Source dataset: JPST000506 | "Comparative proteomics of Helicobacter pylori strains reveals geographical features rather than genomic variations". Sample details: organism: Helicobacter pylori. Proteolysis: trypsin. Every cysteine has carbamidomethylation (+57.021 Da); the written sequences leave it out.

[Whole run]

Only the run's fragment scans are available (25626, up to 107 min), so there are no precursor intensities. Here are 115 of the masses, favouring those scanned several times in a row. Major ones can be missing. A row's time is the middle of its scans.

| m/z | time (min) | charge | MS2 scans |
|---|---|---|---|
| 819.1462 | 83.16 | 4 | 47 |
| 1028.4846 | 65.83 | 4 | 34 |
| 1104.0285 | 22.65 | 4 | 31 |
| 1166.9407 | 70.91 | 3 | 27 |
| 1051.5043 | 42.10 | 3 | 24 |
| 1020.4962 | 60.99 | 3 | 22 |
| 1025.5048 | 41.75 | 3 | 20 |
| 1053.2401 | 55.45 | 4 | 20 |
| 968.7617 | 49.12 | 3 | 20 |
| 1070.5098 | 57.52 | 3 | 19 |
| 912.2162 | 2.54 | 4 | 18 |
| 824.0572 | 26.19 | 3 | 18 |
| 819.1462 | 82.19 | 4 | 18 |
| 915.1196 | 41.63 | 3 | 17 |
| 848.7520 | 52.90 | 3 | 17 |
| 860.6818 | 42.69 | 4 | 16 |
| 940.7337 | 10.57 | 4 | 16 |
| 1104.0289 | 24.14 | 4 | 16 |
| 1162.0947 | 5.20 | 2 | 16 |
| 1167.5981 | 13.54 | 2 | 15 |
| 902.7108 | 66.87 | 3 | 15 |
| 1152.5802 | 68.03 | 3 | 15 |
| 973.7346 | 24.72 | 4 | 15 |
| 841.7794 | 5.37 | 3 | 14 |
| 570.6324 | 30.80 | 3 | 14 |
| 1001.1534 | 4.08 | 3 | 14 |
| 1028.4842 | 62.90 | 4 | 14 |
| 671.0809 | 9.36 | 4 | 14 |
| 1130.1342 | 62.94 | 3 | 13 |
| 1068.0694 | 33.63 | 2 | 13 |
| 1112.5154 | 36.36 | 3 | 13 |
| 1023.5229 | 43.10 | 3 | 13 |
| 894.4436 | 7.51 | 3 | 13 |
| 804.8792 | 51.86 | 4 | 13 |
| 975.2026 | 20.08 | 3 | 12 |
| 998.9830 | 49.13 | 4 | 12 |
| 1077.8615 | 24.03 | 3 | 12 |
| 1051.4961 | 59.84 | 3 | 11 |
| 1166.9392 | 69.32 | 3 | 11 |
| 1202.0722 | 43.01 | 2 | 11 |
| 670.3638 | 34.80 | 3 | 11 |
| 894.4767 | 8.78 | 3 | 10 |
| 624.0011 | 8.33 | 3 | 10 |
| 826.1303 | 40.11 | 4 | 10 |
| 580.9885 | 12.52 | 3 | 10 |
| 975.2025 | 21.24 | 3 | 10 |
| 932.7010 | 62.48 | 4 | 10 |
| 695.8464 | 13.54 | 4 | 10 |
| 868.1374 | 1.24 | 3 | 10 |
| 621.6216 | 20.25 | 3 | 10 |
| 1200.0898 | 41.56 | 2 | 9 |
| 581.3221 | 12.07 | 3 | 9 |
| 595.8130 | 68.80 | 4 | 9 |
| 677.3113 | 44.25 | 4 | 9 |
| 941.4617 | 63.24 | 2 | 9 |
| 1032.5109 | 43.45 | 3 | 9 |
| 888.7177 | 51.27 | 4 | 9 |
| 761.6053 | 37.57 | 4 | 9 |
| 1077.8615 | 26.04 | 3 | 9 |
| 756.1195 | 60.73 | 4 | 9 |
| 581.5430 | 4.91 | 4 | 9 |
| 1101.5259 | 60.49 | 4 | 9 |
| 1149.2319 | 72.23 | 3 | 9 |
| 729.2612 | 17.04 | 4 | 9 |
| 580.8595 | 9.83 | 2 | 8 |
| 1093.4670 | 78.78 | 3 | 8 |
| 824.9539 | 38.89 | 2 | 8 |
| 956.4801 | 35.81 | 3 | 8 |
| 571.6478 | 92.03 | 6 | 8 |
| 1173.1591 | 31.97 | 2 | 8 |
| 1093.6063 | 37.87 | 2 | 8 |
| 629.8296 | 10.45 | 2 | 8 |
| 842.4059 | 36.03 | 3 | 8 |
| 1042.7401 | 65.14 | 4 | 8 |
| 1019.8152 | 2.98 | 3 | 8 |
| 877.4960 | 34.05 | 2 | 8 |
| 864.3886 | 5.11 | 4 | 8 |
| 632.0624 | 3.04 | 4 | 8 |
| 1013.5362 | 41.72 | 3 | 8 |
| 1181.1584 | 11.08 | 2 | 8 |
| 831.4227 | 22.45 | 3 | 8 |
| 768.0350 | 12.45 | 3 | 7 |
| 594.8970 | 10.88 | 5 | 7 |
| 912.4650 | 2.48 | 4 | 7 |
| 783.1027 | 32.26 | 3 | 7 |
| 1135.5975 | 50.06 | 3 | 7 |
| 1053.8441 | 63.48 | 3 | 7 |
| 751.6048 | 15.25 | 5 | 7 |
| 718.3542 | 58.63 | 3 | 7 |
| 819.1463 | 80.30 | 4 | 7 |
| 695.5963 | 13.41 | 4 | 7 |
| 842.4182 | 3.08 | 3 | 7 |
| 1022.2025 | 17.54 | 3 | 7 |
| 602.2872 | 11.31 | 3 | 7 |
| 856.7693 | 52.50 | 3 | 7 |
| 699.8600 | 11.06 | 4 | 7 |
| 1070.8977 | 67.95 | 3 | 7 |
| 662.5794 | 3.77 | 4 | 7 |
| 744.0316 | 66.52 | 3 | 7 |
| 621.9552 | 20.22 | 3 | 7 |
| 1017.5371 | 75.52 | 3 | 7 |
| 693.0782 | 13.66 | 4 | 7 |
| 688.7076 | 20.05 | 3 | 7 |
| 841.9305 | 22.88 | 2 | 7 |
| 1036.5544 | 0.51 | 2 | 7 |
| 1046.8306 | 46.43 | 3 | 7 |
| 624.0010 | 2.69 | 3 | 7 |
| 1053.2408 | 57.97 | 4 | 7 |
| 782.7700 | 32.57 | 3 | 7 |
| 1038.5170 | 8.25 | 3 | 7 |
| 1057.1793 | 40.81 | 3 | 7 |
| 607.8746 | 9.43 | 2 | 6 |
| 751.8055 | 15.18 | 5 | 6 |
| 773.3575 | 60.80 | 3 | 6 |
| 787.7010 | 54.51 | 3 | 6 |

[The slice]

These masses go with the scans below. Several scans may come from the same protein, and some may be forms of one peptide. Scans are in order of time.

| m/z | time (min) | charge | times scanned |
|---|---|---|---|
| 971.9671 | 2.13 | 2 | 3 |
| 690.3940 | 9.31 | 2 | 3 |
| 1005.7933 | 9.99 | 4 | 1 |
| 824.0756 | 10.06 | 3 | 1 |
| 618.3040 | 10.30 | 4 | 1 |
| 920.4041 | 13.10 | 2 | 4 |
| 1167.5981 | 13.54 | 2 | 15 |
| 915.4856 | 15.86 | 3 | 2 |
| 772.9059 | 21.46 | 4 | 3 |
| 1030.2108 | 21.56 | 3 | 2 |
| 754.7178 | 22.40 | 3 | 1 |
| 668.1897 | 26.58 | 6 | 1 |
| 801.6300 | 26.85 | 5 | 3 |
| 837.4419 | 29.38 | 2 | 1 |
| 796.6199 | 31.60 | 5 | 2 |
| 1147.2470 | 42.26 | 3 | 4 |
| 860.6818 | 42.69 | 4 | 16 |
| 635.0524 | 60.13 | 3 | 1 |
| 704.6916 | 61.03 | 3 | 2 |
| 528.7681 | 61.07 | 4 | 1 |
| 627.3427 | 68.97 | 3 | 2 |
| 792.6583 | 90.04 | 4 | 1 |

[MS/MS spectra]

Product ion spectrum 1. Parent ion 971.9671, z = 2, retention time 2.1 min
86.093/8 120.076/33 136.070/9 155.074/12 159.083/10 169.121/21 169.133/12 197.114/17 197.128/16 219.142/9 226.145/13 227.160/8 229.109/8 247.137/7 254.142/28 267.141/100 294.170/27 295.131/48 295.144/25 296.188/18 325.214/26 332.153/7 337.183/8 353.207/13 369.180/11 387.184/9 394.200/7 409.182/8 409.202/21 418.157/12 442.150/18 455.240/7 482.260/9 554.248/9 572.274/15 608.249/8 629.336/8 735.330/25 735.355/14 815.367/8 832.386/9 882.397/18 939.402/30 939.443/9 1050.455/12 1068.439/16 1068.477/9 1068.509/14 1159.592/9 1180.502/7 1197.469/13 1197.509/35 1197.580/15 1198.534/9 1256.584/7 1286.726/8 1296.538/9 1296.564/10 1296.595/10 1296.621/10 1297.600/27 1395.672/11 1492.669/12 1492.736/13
Annotated peaks: 409.202 -> y_3 | 572.274 -> y_4 | 735.330 -> y_5 | 882.397 -> y_6 | 939.443 -> y_7 | 1068.477 -> y_8 | 1197.509 -> y_9 | 1296.564 -> y_10 | 1395.672 -> y_11 | 295.144 -> b_2 | 1050.455 -> y_8-H2O | 1180.502 -> y_9-NH3 | 629.336 -> b_6-H2O
Rank 1: FFVGPVVEEGFYYDFK
Conf.: 99%
Source protein: Threonine--tRNA ligase (thrS, P56071)

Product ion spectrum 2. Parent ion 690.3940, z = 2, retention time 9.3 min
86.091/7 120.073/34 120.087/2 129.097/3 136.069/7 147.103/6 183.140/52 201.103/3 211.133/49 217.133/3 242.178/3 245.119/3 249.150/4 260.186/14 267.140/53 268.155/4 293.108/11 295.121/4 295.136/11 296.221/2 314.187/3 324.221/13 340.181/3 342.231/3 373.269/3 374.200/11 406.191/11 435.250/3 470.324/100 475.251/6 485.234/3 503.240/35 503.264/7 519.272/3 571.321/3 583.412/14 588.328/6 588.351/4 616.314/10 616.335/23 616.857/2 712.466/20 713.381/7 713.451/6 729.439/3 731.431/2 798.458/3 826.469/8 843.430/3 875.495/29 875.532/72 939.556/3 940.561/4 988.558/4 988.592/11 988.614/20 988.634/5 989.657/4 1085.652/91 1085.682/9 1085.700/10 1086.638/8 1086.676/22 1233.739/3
Annotated peaks: 470.324 -> y_4 | 583.412 -> y_5 | 712.466 -> y_6 | 875.532 -> y_7 | 988.614 -> y_8 | 1085.652 -> y_9 | 616.857 -> y_10 2+ | 406.191 -> int(LYE) | 713.381 -> int(PLYEIP)
Rank 1: FFPLYEIPLIK
Conf.: 99%
Source protein: site-specific DNA-methyltransferase (adenine-specific) (B0X69_06120, A0A4Y4WV63)

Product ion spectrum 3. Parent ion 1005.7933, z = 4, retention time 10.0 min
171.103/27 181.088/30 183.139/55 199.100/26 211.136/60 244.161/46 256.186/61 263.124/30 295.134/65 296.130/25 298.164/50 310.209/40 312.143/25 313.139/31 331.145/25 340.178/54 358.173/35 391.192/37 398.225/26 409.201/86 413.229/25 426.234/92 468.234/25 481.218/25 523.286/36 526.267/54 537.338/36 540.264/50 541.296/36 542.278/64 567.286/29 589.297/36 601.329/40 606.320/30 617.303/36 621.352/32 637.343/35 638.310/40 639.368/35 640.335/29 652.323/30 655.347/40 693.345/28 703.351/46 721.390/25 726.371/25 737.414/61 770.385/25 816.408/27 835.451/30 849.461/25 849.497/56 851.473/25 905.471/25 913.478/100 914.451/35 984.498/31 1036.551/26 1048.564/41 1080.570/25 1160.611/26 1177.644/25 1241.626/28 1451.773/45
Annotated peaks: 601.329 -> y_5 | 913.478 -> y_8 | 1241.626 -> y_11 | 1451.773 -> y_13 | 726.371 -> y_13 2+ | 639.368 -> b_6 | 537.338 -> y_5-CH4SO | 409.201 -> b_4-H2O | 621.352 -> b_6-H2O | 1048.564 -> b_11-H2O
Rank 1: ELSPLVPATGTLNPTLNPTLNPTLNPLEQAPTNPLM(ox)PK
Conf.: 60%
Could also be: another sequence or form, 40%
Source protein: Protein-export membrane protein SecG (BIZ48_04865, A0A1Q9J9B1), if the peptide is right

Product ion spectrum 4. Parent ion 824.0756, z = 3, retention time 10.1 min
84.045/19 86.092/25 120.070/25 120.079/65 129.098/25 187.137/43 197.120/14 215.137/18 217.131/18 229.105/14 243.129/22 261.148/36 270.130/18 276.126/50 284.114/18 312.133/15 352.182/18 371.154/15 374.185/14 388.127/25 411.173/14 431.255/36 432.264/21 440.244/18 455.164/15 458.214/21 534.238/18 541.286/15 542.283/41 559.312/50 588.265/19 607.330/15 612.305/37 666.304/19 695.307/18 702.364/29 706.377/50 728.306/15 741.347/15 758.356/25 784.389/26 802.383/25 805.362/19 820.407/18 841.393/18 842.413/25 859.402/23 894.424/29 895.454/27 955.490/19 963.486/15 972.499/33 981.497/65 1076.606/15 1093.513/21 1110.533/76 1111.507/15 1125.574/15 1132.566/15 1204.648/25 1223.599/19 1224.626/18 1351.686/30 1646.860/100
Annotated peaks: 431.255 -> y_4 | 559.312 -> y_5 | 706.377 -> y_6 | 894.424 -> y_8 | 981.497 -> y_9 | 1110.533 -> y_10 | 1223.599 -> y_11 | 612.305 -> y_11 2+ | 1351.686 -> y_12 | 215.137 -> b_2 | 802.383 -> b_8 | 859.402 -> b_9 | 972.499 -> b_10 | 542.283 -> y_5-NH3 | 820.407 -> y_7-NH3 | 963.486 -> y_9-H2O | 1093.513 -> y_10-NH3 | 741.347 -> y_13-NH3 2+ | 784.389 -> b_8-H2O | 841.393 -> b_9-H2O | 955.490 -> b_10-NH3 | 243.129 -> int(IE) | 84.045 -> imm(E-H2O) | 120.079 -> imm(F)
Rank 1: TIQSGDTVGIFQIESGMFQGLNK
Conf.: 99%
Source protein: DNA polymerase III subunit alpha (dnaE, Q9ZJF9)

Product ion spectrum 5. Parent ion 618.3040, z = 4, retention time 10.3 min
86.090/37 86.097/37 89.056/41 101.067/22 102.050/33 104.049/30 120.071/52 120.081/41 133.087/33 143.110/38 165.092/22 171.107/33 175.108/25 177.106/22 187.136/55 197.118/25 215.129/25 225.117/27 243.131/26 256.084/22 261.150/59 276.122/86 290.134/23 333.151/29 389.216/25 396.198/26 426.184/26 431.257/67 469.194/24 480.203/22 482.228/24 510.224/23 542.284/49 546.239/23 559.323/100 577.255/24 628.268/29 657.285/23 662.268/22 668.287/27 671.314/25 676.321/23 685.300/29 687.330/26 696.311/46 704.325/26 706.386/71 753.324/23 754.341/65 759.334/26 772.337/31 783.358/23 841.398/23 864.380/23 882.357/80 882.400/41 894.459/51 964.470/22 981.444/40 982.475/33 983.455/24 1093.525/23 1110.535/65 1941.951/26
Same neutral mass as scan 4, at another charge and at about the same time. Recurring here: scan 4's y_4, y_5, y_6 and y_10.
Annotated peaks: 431.257 -> y_4 | 559.323 -> y_5 | 706.386 -> y_6 | 894.459 -> y_8 | 1110.535 -> y_10 | 542.284 -> y_5-NH3 | 964.470 -> y_9-NH3 | 1093.525 -> y_10-NH3 | 841.398 -> b_9-H2O | 86.097 -> imm(L/I) | 120.081 -> imm(F)
Rank 1: TIQSGDTVGIFQIESGMFQGLNK
Conf.: 60%
Could also be: another sequence or form, 40%
Source protein: DNA polymerase III subunit alpha (dnaE, Q9ZJF9), if the peptide is right

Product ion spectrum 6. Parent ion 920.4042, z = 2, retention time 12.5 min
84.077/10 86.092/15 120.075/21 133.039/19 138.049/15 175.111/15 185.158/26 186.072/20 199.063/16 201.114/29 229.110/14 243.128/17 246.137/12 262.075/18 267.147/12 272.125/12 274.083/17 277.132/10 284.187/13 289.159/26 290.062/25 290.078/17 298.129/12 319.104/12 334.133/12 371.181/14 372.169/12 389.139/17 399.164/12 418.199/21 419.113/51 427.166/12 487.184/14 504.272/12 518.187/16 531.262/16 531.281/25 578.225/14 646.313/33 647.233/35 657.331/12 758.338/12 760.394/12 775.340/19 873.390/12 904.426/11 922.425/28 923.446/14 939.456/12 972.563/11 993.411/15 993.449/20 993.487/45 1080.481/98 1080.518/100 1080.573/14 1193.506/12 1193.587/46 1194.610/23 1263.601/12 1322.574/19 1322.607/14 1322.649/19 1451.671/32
Annotated peaks: 289.159 -> y_2 | 418.199 -> y_3 | 531.281 -> y_4 | 646.313 -> y_5 | 775.340 -> y_6 | 922.425 -> y_7 | 993.449 -> y_8 | 1080.481 -> y_9 | 1193.587 -> y_10 | 1322.607 -> y_11 | 1451.671 -> y_12 | 389.139 -> b_3 | 518.187 -> b_4 | 647.233 -> b_5 | 758.338 -> y_6-NH3 | 904.426 -> y_7-H2O
Rank 1: DLCEEISAFEDLENR
Conf.: 99%
Source protein: Adenylosuccinate synthetase (purA, Q9ZMI1)

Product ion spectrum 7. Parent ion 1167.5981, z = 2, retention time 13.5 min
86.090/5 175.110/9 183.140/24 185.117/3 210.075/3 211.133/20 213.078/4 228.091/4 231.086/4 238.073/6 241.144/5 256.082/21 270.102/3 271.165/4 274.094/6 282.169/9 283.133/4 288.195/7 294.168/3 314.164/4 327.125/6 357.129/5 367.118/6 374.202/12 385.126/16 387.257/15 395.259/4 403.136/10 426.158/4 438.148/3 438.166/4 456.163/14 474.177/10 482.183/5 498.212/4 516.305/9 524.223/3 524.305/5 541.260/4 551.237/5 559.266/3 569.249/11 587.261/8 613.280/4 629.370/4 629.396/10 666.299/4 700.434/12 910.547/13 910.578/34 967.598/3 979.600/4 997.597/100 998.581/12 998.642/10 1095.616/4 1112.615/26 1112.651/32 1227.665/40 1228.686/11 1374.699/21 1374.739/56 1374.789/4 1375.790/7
Annotated peaks: 516.305 -> y_4 | 629.396 -> y_5 | 700.434 -> y_6 | 910.578 -> y_8 | 997.597 -> y_9 | 1112.615 -> y_10 | 1227.665 -> y_11 | 1374.739 -> y_12 | 587.261 -> b_6 | 979.600 -> y_9-H2O | 1095.616 -> y_10-NH3 | 283.133 -> b_3-NH3 | 569.249 -> b_6-H2O | 666.299 -> b_7-H2O | 559.266 -> a_6 | 524.305 -> int(PLALE)
Rank 1: ALN(deam)GTEPIYFDDSPLALEVIR
Conf.: 80%
Could also be: another sequence or form, 20%
Source protein: Threonine--tRNA ligase (thrS, P56071), if the peptide is right

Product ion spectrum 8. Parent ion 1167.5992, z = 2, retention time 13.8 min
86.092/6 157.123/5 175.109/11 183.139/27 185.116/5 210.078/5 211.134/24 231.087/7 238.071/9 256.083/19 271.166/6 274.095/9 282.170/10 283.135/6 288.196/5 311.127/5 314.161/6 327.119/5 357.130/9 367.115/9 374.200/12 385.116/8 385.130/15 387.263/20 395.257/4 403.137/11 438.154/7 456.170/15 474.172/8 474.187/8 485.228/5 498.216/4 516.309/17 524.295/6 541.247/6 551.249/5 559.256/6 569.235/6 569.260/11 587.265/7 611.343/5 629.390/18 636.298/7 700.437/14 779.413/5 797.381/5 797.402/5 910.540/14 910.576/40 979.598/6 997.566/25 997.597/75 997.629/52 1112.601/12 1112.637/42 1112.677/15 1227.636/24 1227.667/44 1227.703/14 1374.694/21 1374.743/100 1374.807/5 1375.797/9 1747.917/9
Annotated peaks: 516.309 -> y_4 | 629.390 -> y_5 | 700.437 -> y_6 | 910.576 -> y_8 | 997.597 -> y_9 | 1112.637 -> y_10 | 1227.667 -> y_11 | 1374.743 -> y_12 | 1747.917 -> y_15 | 587.265 -> b_6 | 797.402 -> b_8 | 979.598 -> y_9-H2O | 569.260 -> b_6-H2O | 636.298 -> int(PIYFD)
Rank 1: ALN(deam)GTEPIYFDDSPLALEVIR
Conf.: 90%
Source protein: Threonine--tRNA ligase (thrS, P56071)

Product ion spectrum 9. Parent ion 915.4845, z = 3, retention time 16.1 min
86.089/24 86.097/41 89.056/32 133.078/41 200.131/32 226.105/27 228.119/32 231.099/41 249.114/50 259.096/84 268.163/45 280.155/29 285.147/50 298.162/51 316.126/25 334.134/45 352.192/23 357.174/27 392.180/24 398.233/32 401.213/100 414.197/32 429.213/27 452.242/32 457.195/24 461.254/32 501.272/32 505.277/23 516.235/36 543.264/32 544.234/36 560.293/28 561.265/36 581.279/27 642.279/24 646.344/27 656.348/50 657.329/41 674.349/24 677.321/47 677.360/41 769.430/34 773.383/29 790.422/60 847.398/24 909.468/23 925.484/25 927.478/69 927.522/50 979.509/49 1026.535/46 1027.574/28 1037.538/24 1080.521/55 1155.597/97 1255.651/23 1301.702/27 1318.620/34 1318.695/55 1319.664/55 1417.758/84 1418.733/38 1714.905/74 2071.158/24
Annotated peaks: 677.360 -> y_6 | 790.422 -> y_7 | 927.478 -> y_8 | 1155.597 -> y_10 | 1417.758 -> y_12 | 1714.905 -> y_15 | 979.509 -> y_18 2+ | 334.134 -> b_3 | 561.265 -> b_5 | 674.349 -> b_6 | 505.277 -> y_9-NH3 2+ | 316.126 -> b_3-H2O | 429.213 -> b_4-H2O | 543.264 -> b_5-H2O | 544.234 -> b_5-NH3 | 656.348 -> b_6-H2O | 657.329 -> b_6-NH3 | 769.430 -> b_7-H2O | 909.468 -> precursor-H2O 3+ | 392.180 -> int(VYE) | 86.097 -> imm(L/I)
Rank 1: EFGLNLIATAPTVVYEVHLTDNSIK
Conf.: 90%
Source protein: Elongation factor 4 (lepA, O25122)

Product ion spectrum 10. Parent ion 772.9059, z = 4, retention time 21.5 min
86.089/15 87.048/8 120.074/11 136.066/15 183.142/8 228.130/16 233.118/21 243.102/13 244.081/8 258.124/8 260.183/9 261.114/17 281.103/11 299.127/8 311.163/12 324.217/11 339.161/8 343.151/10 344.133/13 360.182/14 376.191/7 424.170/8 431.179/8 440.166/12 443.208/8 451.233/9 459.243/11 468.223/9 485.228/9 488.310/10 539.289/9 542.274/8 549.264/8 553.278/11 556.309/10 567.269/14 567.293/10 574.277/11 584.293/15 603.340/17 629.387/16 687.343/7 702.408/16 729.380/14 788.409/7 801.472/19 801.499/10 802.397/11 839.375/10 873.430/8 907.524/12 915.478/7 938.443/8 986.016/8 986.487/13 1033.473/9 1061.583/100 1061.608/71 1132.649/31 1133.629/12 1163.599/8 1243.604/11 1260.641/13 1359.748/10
Annotated peaks: 488.310 -> y_4 | 603.340 -> y_5 | 702.408 -> y_6 | 801.472 -> y_7 | 1061.583 -> y_9 | 1359.748 -> y_12 | 485.228 -> b_5 | 584.293 -> b_6 | 907.524 -> b_9 | 339.161 -> b_4-NH3 | 567.269 -> b_6-NH3 | 556.309 -> a_6
Rank 1: GALNEVPIIYNQTSTQNIAPYVVDEVLK
Conf.: 90%
Source protein: a variant or close relative of Penicillin binding protein (PBP1, Q8L105)

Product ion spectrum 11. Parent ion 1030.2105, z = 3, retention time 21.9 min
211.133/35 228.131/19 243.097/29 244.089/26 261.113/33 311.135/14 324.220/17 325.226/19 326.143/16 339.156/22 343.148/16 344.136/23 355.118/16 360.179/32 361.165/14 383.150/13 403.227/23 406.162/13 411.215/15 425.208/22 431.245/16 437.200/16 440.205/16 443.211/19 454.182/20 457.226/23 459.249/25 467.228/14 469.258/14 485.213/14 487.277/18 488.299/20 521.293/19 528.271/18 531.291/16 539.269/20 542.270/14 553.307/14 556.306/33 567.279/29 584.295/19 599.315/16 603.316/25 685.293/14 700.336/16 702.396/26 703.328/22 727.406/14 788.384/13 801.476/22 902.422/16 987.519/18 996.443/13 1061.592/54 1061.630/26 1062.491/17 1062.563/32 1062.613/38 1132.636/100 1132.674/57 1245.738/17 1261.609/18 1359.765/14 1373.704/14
The same neutral mass as scan 10, at another charge and at about the same time. Recurring here: that scan's b_6, y_4, y_6, y_7, y_9 and y_12.
Annotated peaks: 488.299 -> y_4 | 702.396 -> y_6 | 801.476 -> y_7 | 1061.592 -> y_9 | 531.291 -> y_9 2+ | 1132.636 -> y_10 | 1359.765 -> y_12 | 987.519 -> y_26 3+ | 584.295 -> b_6 | 467.228 -> b_5-H2O | 567.279 -> b_6-NH3 | 556.306 -> a_6 | 443.211 -> int(VVDE) | 457.226 -> int(DEVL) | 703.328 -> int(PYVVDE)
Rank 1: GALNEVPIIYNQTSTQNIAPYVVDEVLK
Conf.: 90%
Source protein: a variant or close relative of Penicillin binding protein (PBP1, Q8L105)

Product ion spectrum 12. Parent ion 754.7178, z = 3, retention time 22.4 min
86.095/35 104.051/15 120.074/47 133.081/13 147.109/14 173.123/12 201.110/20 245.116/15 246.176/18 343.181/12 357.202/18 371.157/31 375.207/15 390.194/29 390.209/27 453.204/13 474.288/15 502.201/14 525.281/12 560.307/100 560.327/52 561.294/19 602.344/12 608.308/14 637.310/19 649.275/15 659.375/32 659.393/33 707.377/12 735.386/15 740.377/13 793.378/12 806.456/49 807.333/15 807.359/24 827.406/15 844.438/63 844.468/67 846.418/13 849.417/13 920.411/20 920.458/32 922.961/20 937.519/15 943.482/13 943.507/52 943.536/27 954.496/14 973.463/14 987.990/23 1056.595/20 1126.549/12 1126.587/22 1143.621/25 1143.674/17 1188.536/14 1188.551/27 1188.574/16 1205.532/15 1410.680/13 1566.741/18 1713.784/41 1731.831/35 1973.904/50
Annotated peaks: 147.109 -> y_1 | 246.176 -> y_2 | 474.288 -> y_4 | 602.344 -> y_5 | 844.438 -> y_7 | 943.507 -> y_8 | 1056.595 -> y_9 | 1143.621 -> y_10 | 649.275 -> b_6 | 807.333 -> b_8 | 920.411 -> b_9 | 357.202 -> y_3-H2O | 827.406 -> y_7-NH3 | 1126.587 -> y_10-NH3 | 973.463 -> b_10-H2O | 1188.551 -> b_12-H2O | 86.095 -> imm(L/I)
Rank 1: FN(deam)SADISALAQSLVNQQVEVK
Conf.: 85%
Could also be: another sequence or form, 15%
Source protein: a variant or close relative of DUF1523 domain-containing protein (C2842_00165, A0AAN1JZJ0)

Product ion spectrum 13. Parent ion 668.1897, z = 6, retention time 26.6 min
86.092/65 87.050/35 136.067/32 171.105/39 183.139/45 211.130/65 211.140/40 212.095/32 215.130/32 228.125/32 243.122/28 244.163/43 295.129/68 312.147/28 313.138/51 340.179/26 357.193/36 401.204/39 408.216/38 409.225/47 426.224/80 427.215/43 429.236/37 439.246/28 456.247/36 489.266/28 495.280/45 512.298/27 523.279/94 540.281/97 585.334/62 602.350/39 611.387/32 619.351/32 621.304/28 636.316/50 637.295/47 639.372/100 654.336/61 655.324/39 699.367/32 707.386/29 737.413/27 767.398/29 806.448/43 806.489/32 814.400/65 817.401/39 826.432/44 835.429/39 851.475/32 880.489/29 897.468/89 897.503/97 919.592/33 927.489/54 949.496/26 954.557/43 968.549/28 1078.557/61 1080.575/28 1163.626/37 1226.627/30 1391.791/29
Annotated peaks: 244.163 -> y_2 | 585.334 -> y_5 | 699.367 -> y_6 | 897.503 -> y_8 | 427.215 -> b_4 | 639.372 -> b_6 | 357.193 -> y_3-H2O | 1078.557 -> y_10-H2O | 540.281 -> y_10-NH3 2+ | 312.147 -> b_3-H2O
Rank 1: ELSPLVPATGTLNPTLNPTLNPTLNPLEQAPTNPLMPK
Conf.: 60%
Could also be: another sequence or form, 40%
Source protein: Protein-export membrane protein SecG (BIZ48_04865, A0A1Q9J9B1), if the peptide is right

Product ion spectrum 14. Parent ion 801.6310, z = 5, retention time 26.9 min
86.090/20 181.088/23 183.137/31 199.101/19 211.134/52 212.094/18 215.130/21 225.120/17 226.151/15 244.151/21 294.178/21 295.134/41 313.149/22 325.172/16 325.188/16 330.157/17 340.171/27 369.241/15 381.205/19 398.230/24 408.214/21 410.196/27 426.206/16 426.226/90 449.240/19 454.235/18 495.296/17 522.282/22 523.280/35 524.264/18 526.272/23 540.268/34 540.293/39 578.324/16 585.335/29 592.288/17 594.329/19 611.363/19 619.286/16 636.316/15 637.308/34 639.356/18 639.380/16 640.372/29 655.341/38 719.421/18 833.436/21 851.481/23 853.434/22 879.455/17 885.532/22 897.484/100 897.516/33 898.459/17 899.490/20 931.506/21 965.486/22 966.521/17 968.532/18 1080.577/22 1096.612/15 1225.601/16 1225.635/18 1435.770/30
Annotated peaks: 585.335 -> y_5 | 897.484 -> y_8 | 449.240 -> y_8 2+ | 968.532 -> y_9 | 1225.635 -> y_11 | 1435.770 -> y_13 | 540.293 -> b_5 | 639.380 -> b_6 | 225.120 -> b_2-H2O | 522.282 -> b_5-H2O
Rank 1: ELSPLVPATGTLNPTLNPTLNPTLNPLEQAPTNPLMPK
Conf.: 60%
Could also be: another sequence or form, 40%
Source protein: Protein-export membrane protein SecG (BIZ48_04865, A0A1Q9J9B1), if the peptide is right

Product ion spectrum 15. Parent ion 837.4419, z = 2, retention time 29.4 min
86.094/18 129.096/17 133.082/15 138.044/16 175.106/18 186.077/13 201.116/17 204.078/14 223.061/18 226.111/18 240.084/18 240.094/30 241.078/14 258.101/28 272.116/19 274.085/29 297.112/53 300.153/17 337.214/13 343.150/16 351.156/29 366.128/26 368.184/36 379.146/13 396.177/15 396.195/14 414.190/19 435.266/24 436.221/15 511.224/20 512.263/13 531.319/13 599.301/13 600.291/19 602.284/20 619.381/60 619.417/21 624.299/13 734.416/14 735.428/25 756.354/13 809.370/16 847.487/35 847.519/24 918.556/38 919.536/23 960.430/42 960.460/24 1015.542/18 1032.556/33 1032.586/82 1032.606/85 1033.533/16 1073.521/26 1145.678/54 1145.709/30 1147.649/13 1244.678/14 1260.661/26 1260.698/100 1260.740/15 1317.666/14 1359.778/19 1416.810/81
Annotated peaks: -
Rank 1: no confident match

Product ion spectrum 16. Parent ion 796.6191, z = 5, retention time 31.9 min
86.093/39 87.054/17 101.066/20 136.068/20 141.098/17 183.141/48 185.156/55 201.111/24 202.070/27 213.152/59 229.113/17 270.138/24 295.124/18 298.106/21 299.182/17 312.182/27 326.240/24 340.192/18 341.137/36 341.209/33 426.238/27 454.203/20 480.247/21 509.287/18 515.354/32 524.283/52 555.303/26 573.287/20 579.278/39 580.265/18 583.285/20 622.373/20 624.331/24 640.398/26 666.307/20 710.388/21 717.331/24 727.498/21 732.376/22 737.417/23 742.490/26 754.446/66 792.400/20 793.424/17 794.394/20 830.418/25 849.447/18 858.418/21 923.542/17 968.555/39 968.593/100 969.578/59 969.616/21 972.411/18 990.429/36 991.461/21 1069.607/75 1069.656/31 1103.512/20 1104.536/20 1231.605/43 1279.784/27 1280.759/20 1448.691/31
Annotated peaks: 515.354 -> y_5 | 742.490 -> y_7 | 968.593 -> y_9 | 1069.607 -> y_10 | 1279.784 -> y_12 | 326.240 -> b_3 | 640.398 -> b_6 | 754.446 -> b_7 | 737.417 -> b_7-NH3 | 454.203 -> int(SHQT) | 87.054 -> imm(N)
Rank 1: VILINSNPATVMTDPEFSHQTYIQPITPENIAAIIK
Conf.: 60%
Could also be: another sequence or form, 40%
Source protein: Carbamoyl phosphate synthase large chain (carB, A0ABD7CDI0), if the peptide is right

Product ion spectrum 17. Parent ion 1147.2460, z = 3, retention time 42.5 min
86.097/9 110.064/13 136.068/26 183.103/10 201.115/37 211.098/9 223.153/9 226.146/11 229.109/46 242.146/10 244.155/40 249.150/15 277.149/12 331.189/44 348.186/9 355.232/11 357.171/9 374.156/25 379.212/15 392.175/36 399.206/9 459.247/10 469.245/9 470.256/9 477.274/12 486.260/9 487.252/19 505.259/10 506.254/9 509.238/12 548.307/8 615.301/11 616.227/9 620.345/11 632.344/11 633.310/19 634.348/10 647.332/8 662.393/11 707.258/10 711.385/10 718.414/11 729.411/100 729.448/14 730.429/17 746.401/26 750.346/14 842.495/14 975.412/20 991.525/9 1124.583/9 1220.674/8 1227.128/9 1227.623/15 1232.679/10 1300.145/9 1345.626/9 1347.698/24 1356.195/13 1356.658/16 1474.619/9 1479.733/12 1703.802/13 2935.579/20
Annotated peaks: 729.411 -> y_7 | 842.495 -> y_8 | 1479.733 -> y_14 | 1703.802 -> y_16 | 392.175 -> b_3 | 505.259 -> b_4 | 746.401 -> b_7 | 487.252 -> b_4-H2O | 615.301 -> b_6-H2O | 1220.674 -> b_11-NH3 | 718.414 -> a_7 | 355.232 -> int(ILQ) | 86.097 -> imm(L/I)
Rank 1: EVYIAGILQHIEEAGIHSGDSACFIPSTLSPK
Conf.: 60%
Could also be: another sequence or form, 40%
Source protein: Carbamoyl phosphate synthase large chain (carB, A0ABD7CDI0), if the peptide is right

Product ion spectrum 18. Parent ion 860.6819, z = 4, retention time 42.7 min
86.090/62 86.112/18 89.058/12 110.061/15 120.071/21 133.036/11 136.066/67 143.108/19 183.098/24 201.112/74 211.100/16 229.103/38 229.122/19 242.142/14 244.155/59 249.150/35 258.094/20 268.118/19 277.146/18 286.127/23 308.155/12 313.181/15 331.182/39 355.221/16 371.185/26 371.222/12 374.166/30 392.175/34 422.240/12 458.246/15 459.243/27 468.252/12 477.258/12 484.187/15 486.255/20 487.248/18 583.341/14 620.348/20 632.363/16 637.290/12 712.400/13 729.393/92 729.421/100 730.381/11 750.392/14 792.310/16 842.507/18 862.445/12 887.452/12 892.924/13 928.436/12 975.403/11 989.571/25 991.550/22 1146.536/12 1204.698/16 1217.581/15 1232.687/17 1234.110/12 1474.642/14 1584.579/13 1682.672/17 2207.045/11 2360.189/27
Annotated peaks: 632.363 -> y_6 | 729.421 -> y_7 | 842.507 -> y_8 | 989.571 -> y_9 | 229.122 -> b_2 | 392.175 -> b_3 | 313.181 -> y_3-H2O | 712.400 -> y_7-NH3 | 374.166 -> b_3-H2O | 487.248 -> b_4-H2O | 1217.581 -> b_23-NH3 2+
Rank 1: EVYIAGILQHIEEAGIHSGDSACFIPSTLSPK
Conf.: 60%
Could also be: another sequence or form, 40%
Source protein: Carbamoyl phosphate synthase large chain (carB, A0ABD7CDI0), if the peptide is right

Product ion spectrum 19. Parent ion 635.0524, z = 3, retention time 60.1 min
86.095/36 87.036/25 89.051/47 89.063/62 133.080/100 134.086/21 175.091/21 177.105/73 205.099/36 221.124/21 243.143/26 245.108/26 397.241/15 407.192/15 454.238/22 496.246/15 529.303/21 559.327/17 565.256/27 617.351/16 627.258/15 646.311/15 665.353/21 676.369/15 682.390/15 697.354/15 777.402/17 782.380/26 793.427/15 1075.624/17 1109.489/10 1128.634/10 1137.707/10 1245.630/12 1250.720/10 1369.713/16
Annotated peaks: -
Rank 1: no reliable match

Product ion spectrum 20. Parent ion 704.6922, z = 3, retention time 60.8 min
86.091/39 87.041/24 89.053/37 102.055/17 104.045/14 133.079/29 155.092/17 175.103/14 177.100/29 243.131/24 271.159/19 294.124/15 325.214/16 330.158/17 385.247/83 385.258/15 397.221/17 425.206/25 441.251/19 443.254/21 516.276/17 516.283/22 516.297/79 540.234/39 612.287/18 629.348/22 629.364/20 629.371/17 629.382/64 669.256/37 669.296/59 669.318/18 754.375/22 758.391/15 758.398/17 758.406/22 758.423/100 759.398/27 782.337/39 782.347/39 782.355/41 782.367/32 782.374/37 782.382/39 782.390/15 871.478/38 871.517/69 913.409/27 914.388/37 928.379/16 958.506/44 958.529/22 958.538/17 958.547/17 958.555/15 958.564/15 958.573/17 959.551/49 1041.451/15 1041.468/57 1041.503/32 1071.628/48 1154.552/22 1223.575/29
Annotated peaks: 385.258 -> y_3 | 516.297 -> y_4 | 629.382 -> y_5 | 758.423 -> y_6 | 871.517 -> y_7 | 958.538 -> y_8 | 1071.628 -> y_9 | 540.234 -> b_5 | 782.367 -> b_7 | 913.409 -> b_8 | 1041.468 -> b_9 | 1154.552 -> b_10 | 294.124 -> b_3-H2O | 1223.575 -> b_11-H2O | 612.287 -> b_11-H2O 2+ | 669.318 -> b_12-NH3 2+ | 754.375 -> a_7 | 102.055 -> imm(E)
Rank 1: SSHLDEIMQLSLELMPLR
Conf.: 60%
Could also be: SSHLDELMQLSLELMPLR, 35%
The sequence fits with Ile and with Leu.
Source protein: a variant or close relative of Flagellar biosynthesis protein FlhF (flhF, O25679)

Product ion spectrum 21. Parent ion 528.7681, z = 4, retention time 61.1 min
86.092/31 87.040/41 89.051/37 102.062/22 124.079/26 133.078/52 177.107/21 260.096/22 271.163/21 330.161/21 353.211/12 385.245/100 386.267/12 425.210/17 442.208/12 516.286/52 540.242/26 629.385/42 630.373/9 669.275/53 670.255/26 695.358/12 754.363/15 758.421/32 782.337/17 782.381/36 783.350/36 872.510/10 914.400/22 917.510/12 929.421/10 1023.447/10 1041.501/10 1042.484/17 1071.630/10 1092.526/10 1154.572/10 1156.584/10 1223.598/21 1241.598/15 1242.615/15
Annotated peaks: 629.385 -> y_5 | 758.421 -> y_6 | 1071.630 -> y_9 | 425.210 -> b_4 | 540.242 -> b_5 | 669.275 -> b_6 | 782.381 -> b_7 | 1154.572 -> b_10 | 1241.598 -> b_11 | 1023.447 -> b_9-H2O | 1223.598 -> b_11-H2O
Rank 1: SSHLDEIMQLSLELMPLR
Conf.: 60%
Could also be: SSHLDELMQLSLELMPLR, 35%
The sequence fits with Ile and with Leu.
Source protein: a variant or close relative of Flagellar biosynthesis protein FlhF (flhF, O25679)

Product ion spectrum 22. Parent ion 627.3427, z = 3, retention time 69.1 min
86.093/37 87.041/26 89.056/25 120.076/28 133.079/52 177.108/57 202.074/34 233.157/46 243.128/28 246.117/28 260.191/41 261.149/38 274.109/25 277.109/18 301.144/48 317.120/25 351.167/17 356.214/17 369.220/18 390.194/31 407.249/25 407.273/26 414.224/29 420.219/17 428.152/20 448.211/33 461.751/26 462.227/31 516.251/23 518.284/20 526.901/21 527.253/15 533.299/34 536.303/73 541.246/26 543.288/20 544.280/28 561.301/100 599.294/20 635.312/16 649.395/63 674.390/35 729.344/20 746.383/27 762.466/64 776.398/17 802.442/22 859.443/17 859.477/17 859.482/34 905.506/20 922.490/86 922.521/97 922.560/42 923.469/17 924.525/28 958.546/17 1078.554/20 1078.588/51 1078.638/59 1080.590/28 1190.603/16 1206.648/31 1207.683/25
Annotated peaks: 407.273 -> y_3 | 536.303 -> y_4 | 649.395 -> y_5 | 762.466 -> y_6 | 922.521 -> y_7 | 461.751 -> y_7 2+ | 1078.588 -> y_9 | 1206.648 -> y_10 | 462.227 -> b_4 | 561.301 -> b_5 | 674.390 -> b_6 | 802.442 -> b_7 | 859.477 -> b_8 | 958.546 -> b_9 | 543.288 -> b_5-H2O | 544.280 -> b_5-NH3 | 356.214 -> int(ILE)
Rank 1: LFSNVIQGVCILEFLK
Conf.: 99%
Source protein: site-specific DNA-methyltransferase (adenine-specific) (B0X69_06120, A0A4Y4WV63)

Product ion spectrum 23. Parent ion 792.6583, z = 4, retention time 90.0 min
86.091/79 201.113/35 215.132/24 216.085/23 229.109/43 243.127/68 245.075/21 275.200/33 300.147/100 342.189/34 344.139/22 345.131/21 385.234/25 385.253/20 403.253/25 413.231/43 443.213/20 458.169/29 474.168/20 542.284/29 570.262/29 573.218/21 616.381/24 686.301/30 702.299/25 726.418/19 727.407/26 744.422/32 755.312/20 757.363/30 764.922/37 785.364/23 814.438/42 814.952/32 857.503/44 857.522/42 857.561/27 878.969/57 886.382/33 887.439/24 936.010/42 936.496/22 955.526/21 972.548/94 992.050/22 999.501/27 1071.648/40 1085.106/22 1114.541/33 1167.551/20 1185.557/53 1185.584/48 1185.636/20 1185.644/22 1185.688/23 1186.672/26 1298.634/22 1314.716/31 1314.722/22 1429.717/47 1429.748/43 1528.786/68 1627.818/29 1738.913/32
Annotated peaks: 616.381 -> y_5 | 744.422 -> y_6 | 857.522 -> y_7 | 972.548 -> y_8 | 1185.644 -> y_10 | 1314.716 -> y_11 | 1429.717 -> y_12 | 1528.786 -> y_13 | 814.438 -> y_14 2+ | 878.969 -> y_15 2+ | 992.050 -> y_17 2+ | 413.231 -> b_4 | 757.363 -> b_7 | 999.501 -> b_9 | 1114.541 -> b_10 | 1185.557 -> b_11 | 1298.634 -> b_12 | 1738.913 -> b_16 | 385.253 -> y_3-H2O | 727.407 -> y_6-NH3 | 955.526 -> y_8-NH3 | 1167.551 -> b_11-H2O | 443.213 -> int(EVVD)
Rank 1: ADILSQEEIDALLEVVDENVDIQNVQKK
Conf.: 99%
Source protein: Flagellar motor switch protein FliM (HP_1031, O25675)

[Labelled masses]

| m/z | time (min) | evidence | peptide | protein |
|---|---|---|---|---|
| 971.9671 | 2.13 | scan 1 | FFVGPVVEEGFYYDFK | thrS |
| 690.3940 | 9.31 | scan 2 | FFPLYEIPLIK | site-specific DNA-methyltransferase (adenine-specific) (A0A4Y4WV63) |
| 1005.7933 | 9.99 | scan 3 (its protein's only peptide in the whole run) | ELSPLVPATGTLNPTLNPTLNPTLNPLEQAPTNPLM(ox)PK (uncertain) | Protein-export membrane protein SecG (A0A1Q9J9B1), if the peptide is right (rests on one peptide) |
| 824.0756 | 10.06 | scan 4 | TIQSGDTVGIFQIESGMFQGLNK | dnaE |
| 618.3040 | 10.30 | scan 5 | TIQSGDTVGIFQIESGMFQGLNK (uncertain) | dnaE, if the peptide is right |
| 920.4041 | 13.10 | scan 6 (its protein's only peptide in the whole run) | DLCEEISAFEDLENR | purA (rests on one peptide) |
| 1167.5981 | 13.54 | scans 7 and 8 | ALN(deam)GTEPIYFDDSPLALEVIR | thrS |
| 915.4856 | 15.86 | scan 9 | EFGLNLIATAPTVVYEVHLTDNSIK | lepA |
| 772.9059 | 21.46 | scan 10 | GALNEVPIIYNQTSTQNIAPYVVDEVLK | a variant or close relative of PBP1 |
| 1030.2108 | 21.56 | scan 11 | GALNEVPIIYNQTSTQNIAPYVVDEVLK | a variant or close relative of PBP1 |
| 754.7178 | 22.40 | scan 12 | FN(deam)SADISALAQSLVNQQVEVK | a variant or close relative of DUF1523 domain-containing protein (A0AAN1JZJ0) |
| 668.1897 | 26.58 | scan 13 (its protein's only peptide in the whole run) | ELSPLVPATGTLNPTLNPTLNPTLNPLEQAPTNPLMPK (uncertain) | Protein-export membrane protein SecG (A0A1Q9J9B1), if the peptide is right (rests on one peptide) |
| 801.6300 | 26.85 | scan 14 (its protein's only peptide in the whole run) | ELSPLVPATGTLNPTLNPTLNPTLNPLEQAPTNPLMPK (uncertain) | Protein-export membrane protein SecG (A0A1Q9J9B1), if the peptide is right (rests on one peptide) |
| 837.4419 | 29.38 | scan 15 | unlabelled | - |
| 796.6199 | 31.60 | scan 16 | VILINSNPATVMTDPEFSHQTYIQPITPENIAAIIK (uncertain) | carB, if the peptide is right |
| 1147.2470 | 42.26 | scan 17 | EVYIAGILQHIEEAGIHSGDSACFIPSTLSPK (uncertain) | carB, if the peptide is right |
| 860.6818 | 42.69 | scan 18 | EVYIAGILQHIEEAGIHSGDSACFIPSTLSPK (uncertain) | carB, if the peptide is right |
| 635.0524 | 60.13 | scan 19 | unlabelled | - |
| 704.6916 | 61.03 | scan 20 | SSHLDEIMQLSLELMPLR (I or L uncertain) | a variant or close relative of flhF |
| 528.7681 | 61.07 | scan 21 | SSHLDEIMQLSLELMPLR (I or L uncertain) | a variant or close relative of flhF |
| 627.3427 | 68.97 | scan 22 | LFSNVIQGVCILEFLK | site-specific DNA-methyltransferase (adenine-specific) (A0A4Y4WV63) |
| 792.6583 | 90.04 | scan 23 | ADILSQEEIDALLEVVDENVDIQNVQKK | Flagellar motor switch protein FliM (O25675) |

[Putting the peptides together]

- Scans 1 and 8: 2 peptides of Threonine--tRNA ligase (thrS, P56071). These scans cover residues 31-51 and 71-86 of its 612 residues. Scan 7 may belong here too.
- Scans 2 and 22: 2 peptides of site-specific DNA-methyltransferase (adenine-specific) (B0X69_06120, A0A4Y4WV63). These scans cover residues 913-928 and 964-974 of its 1001 residues.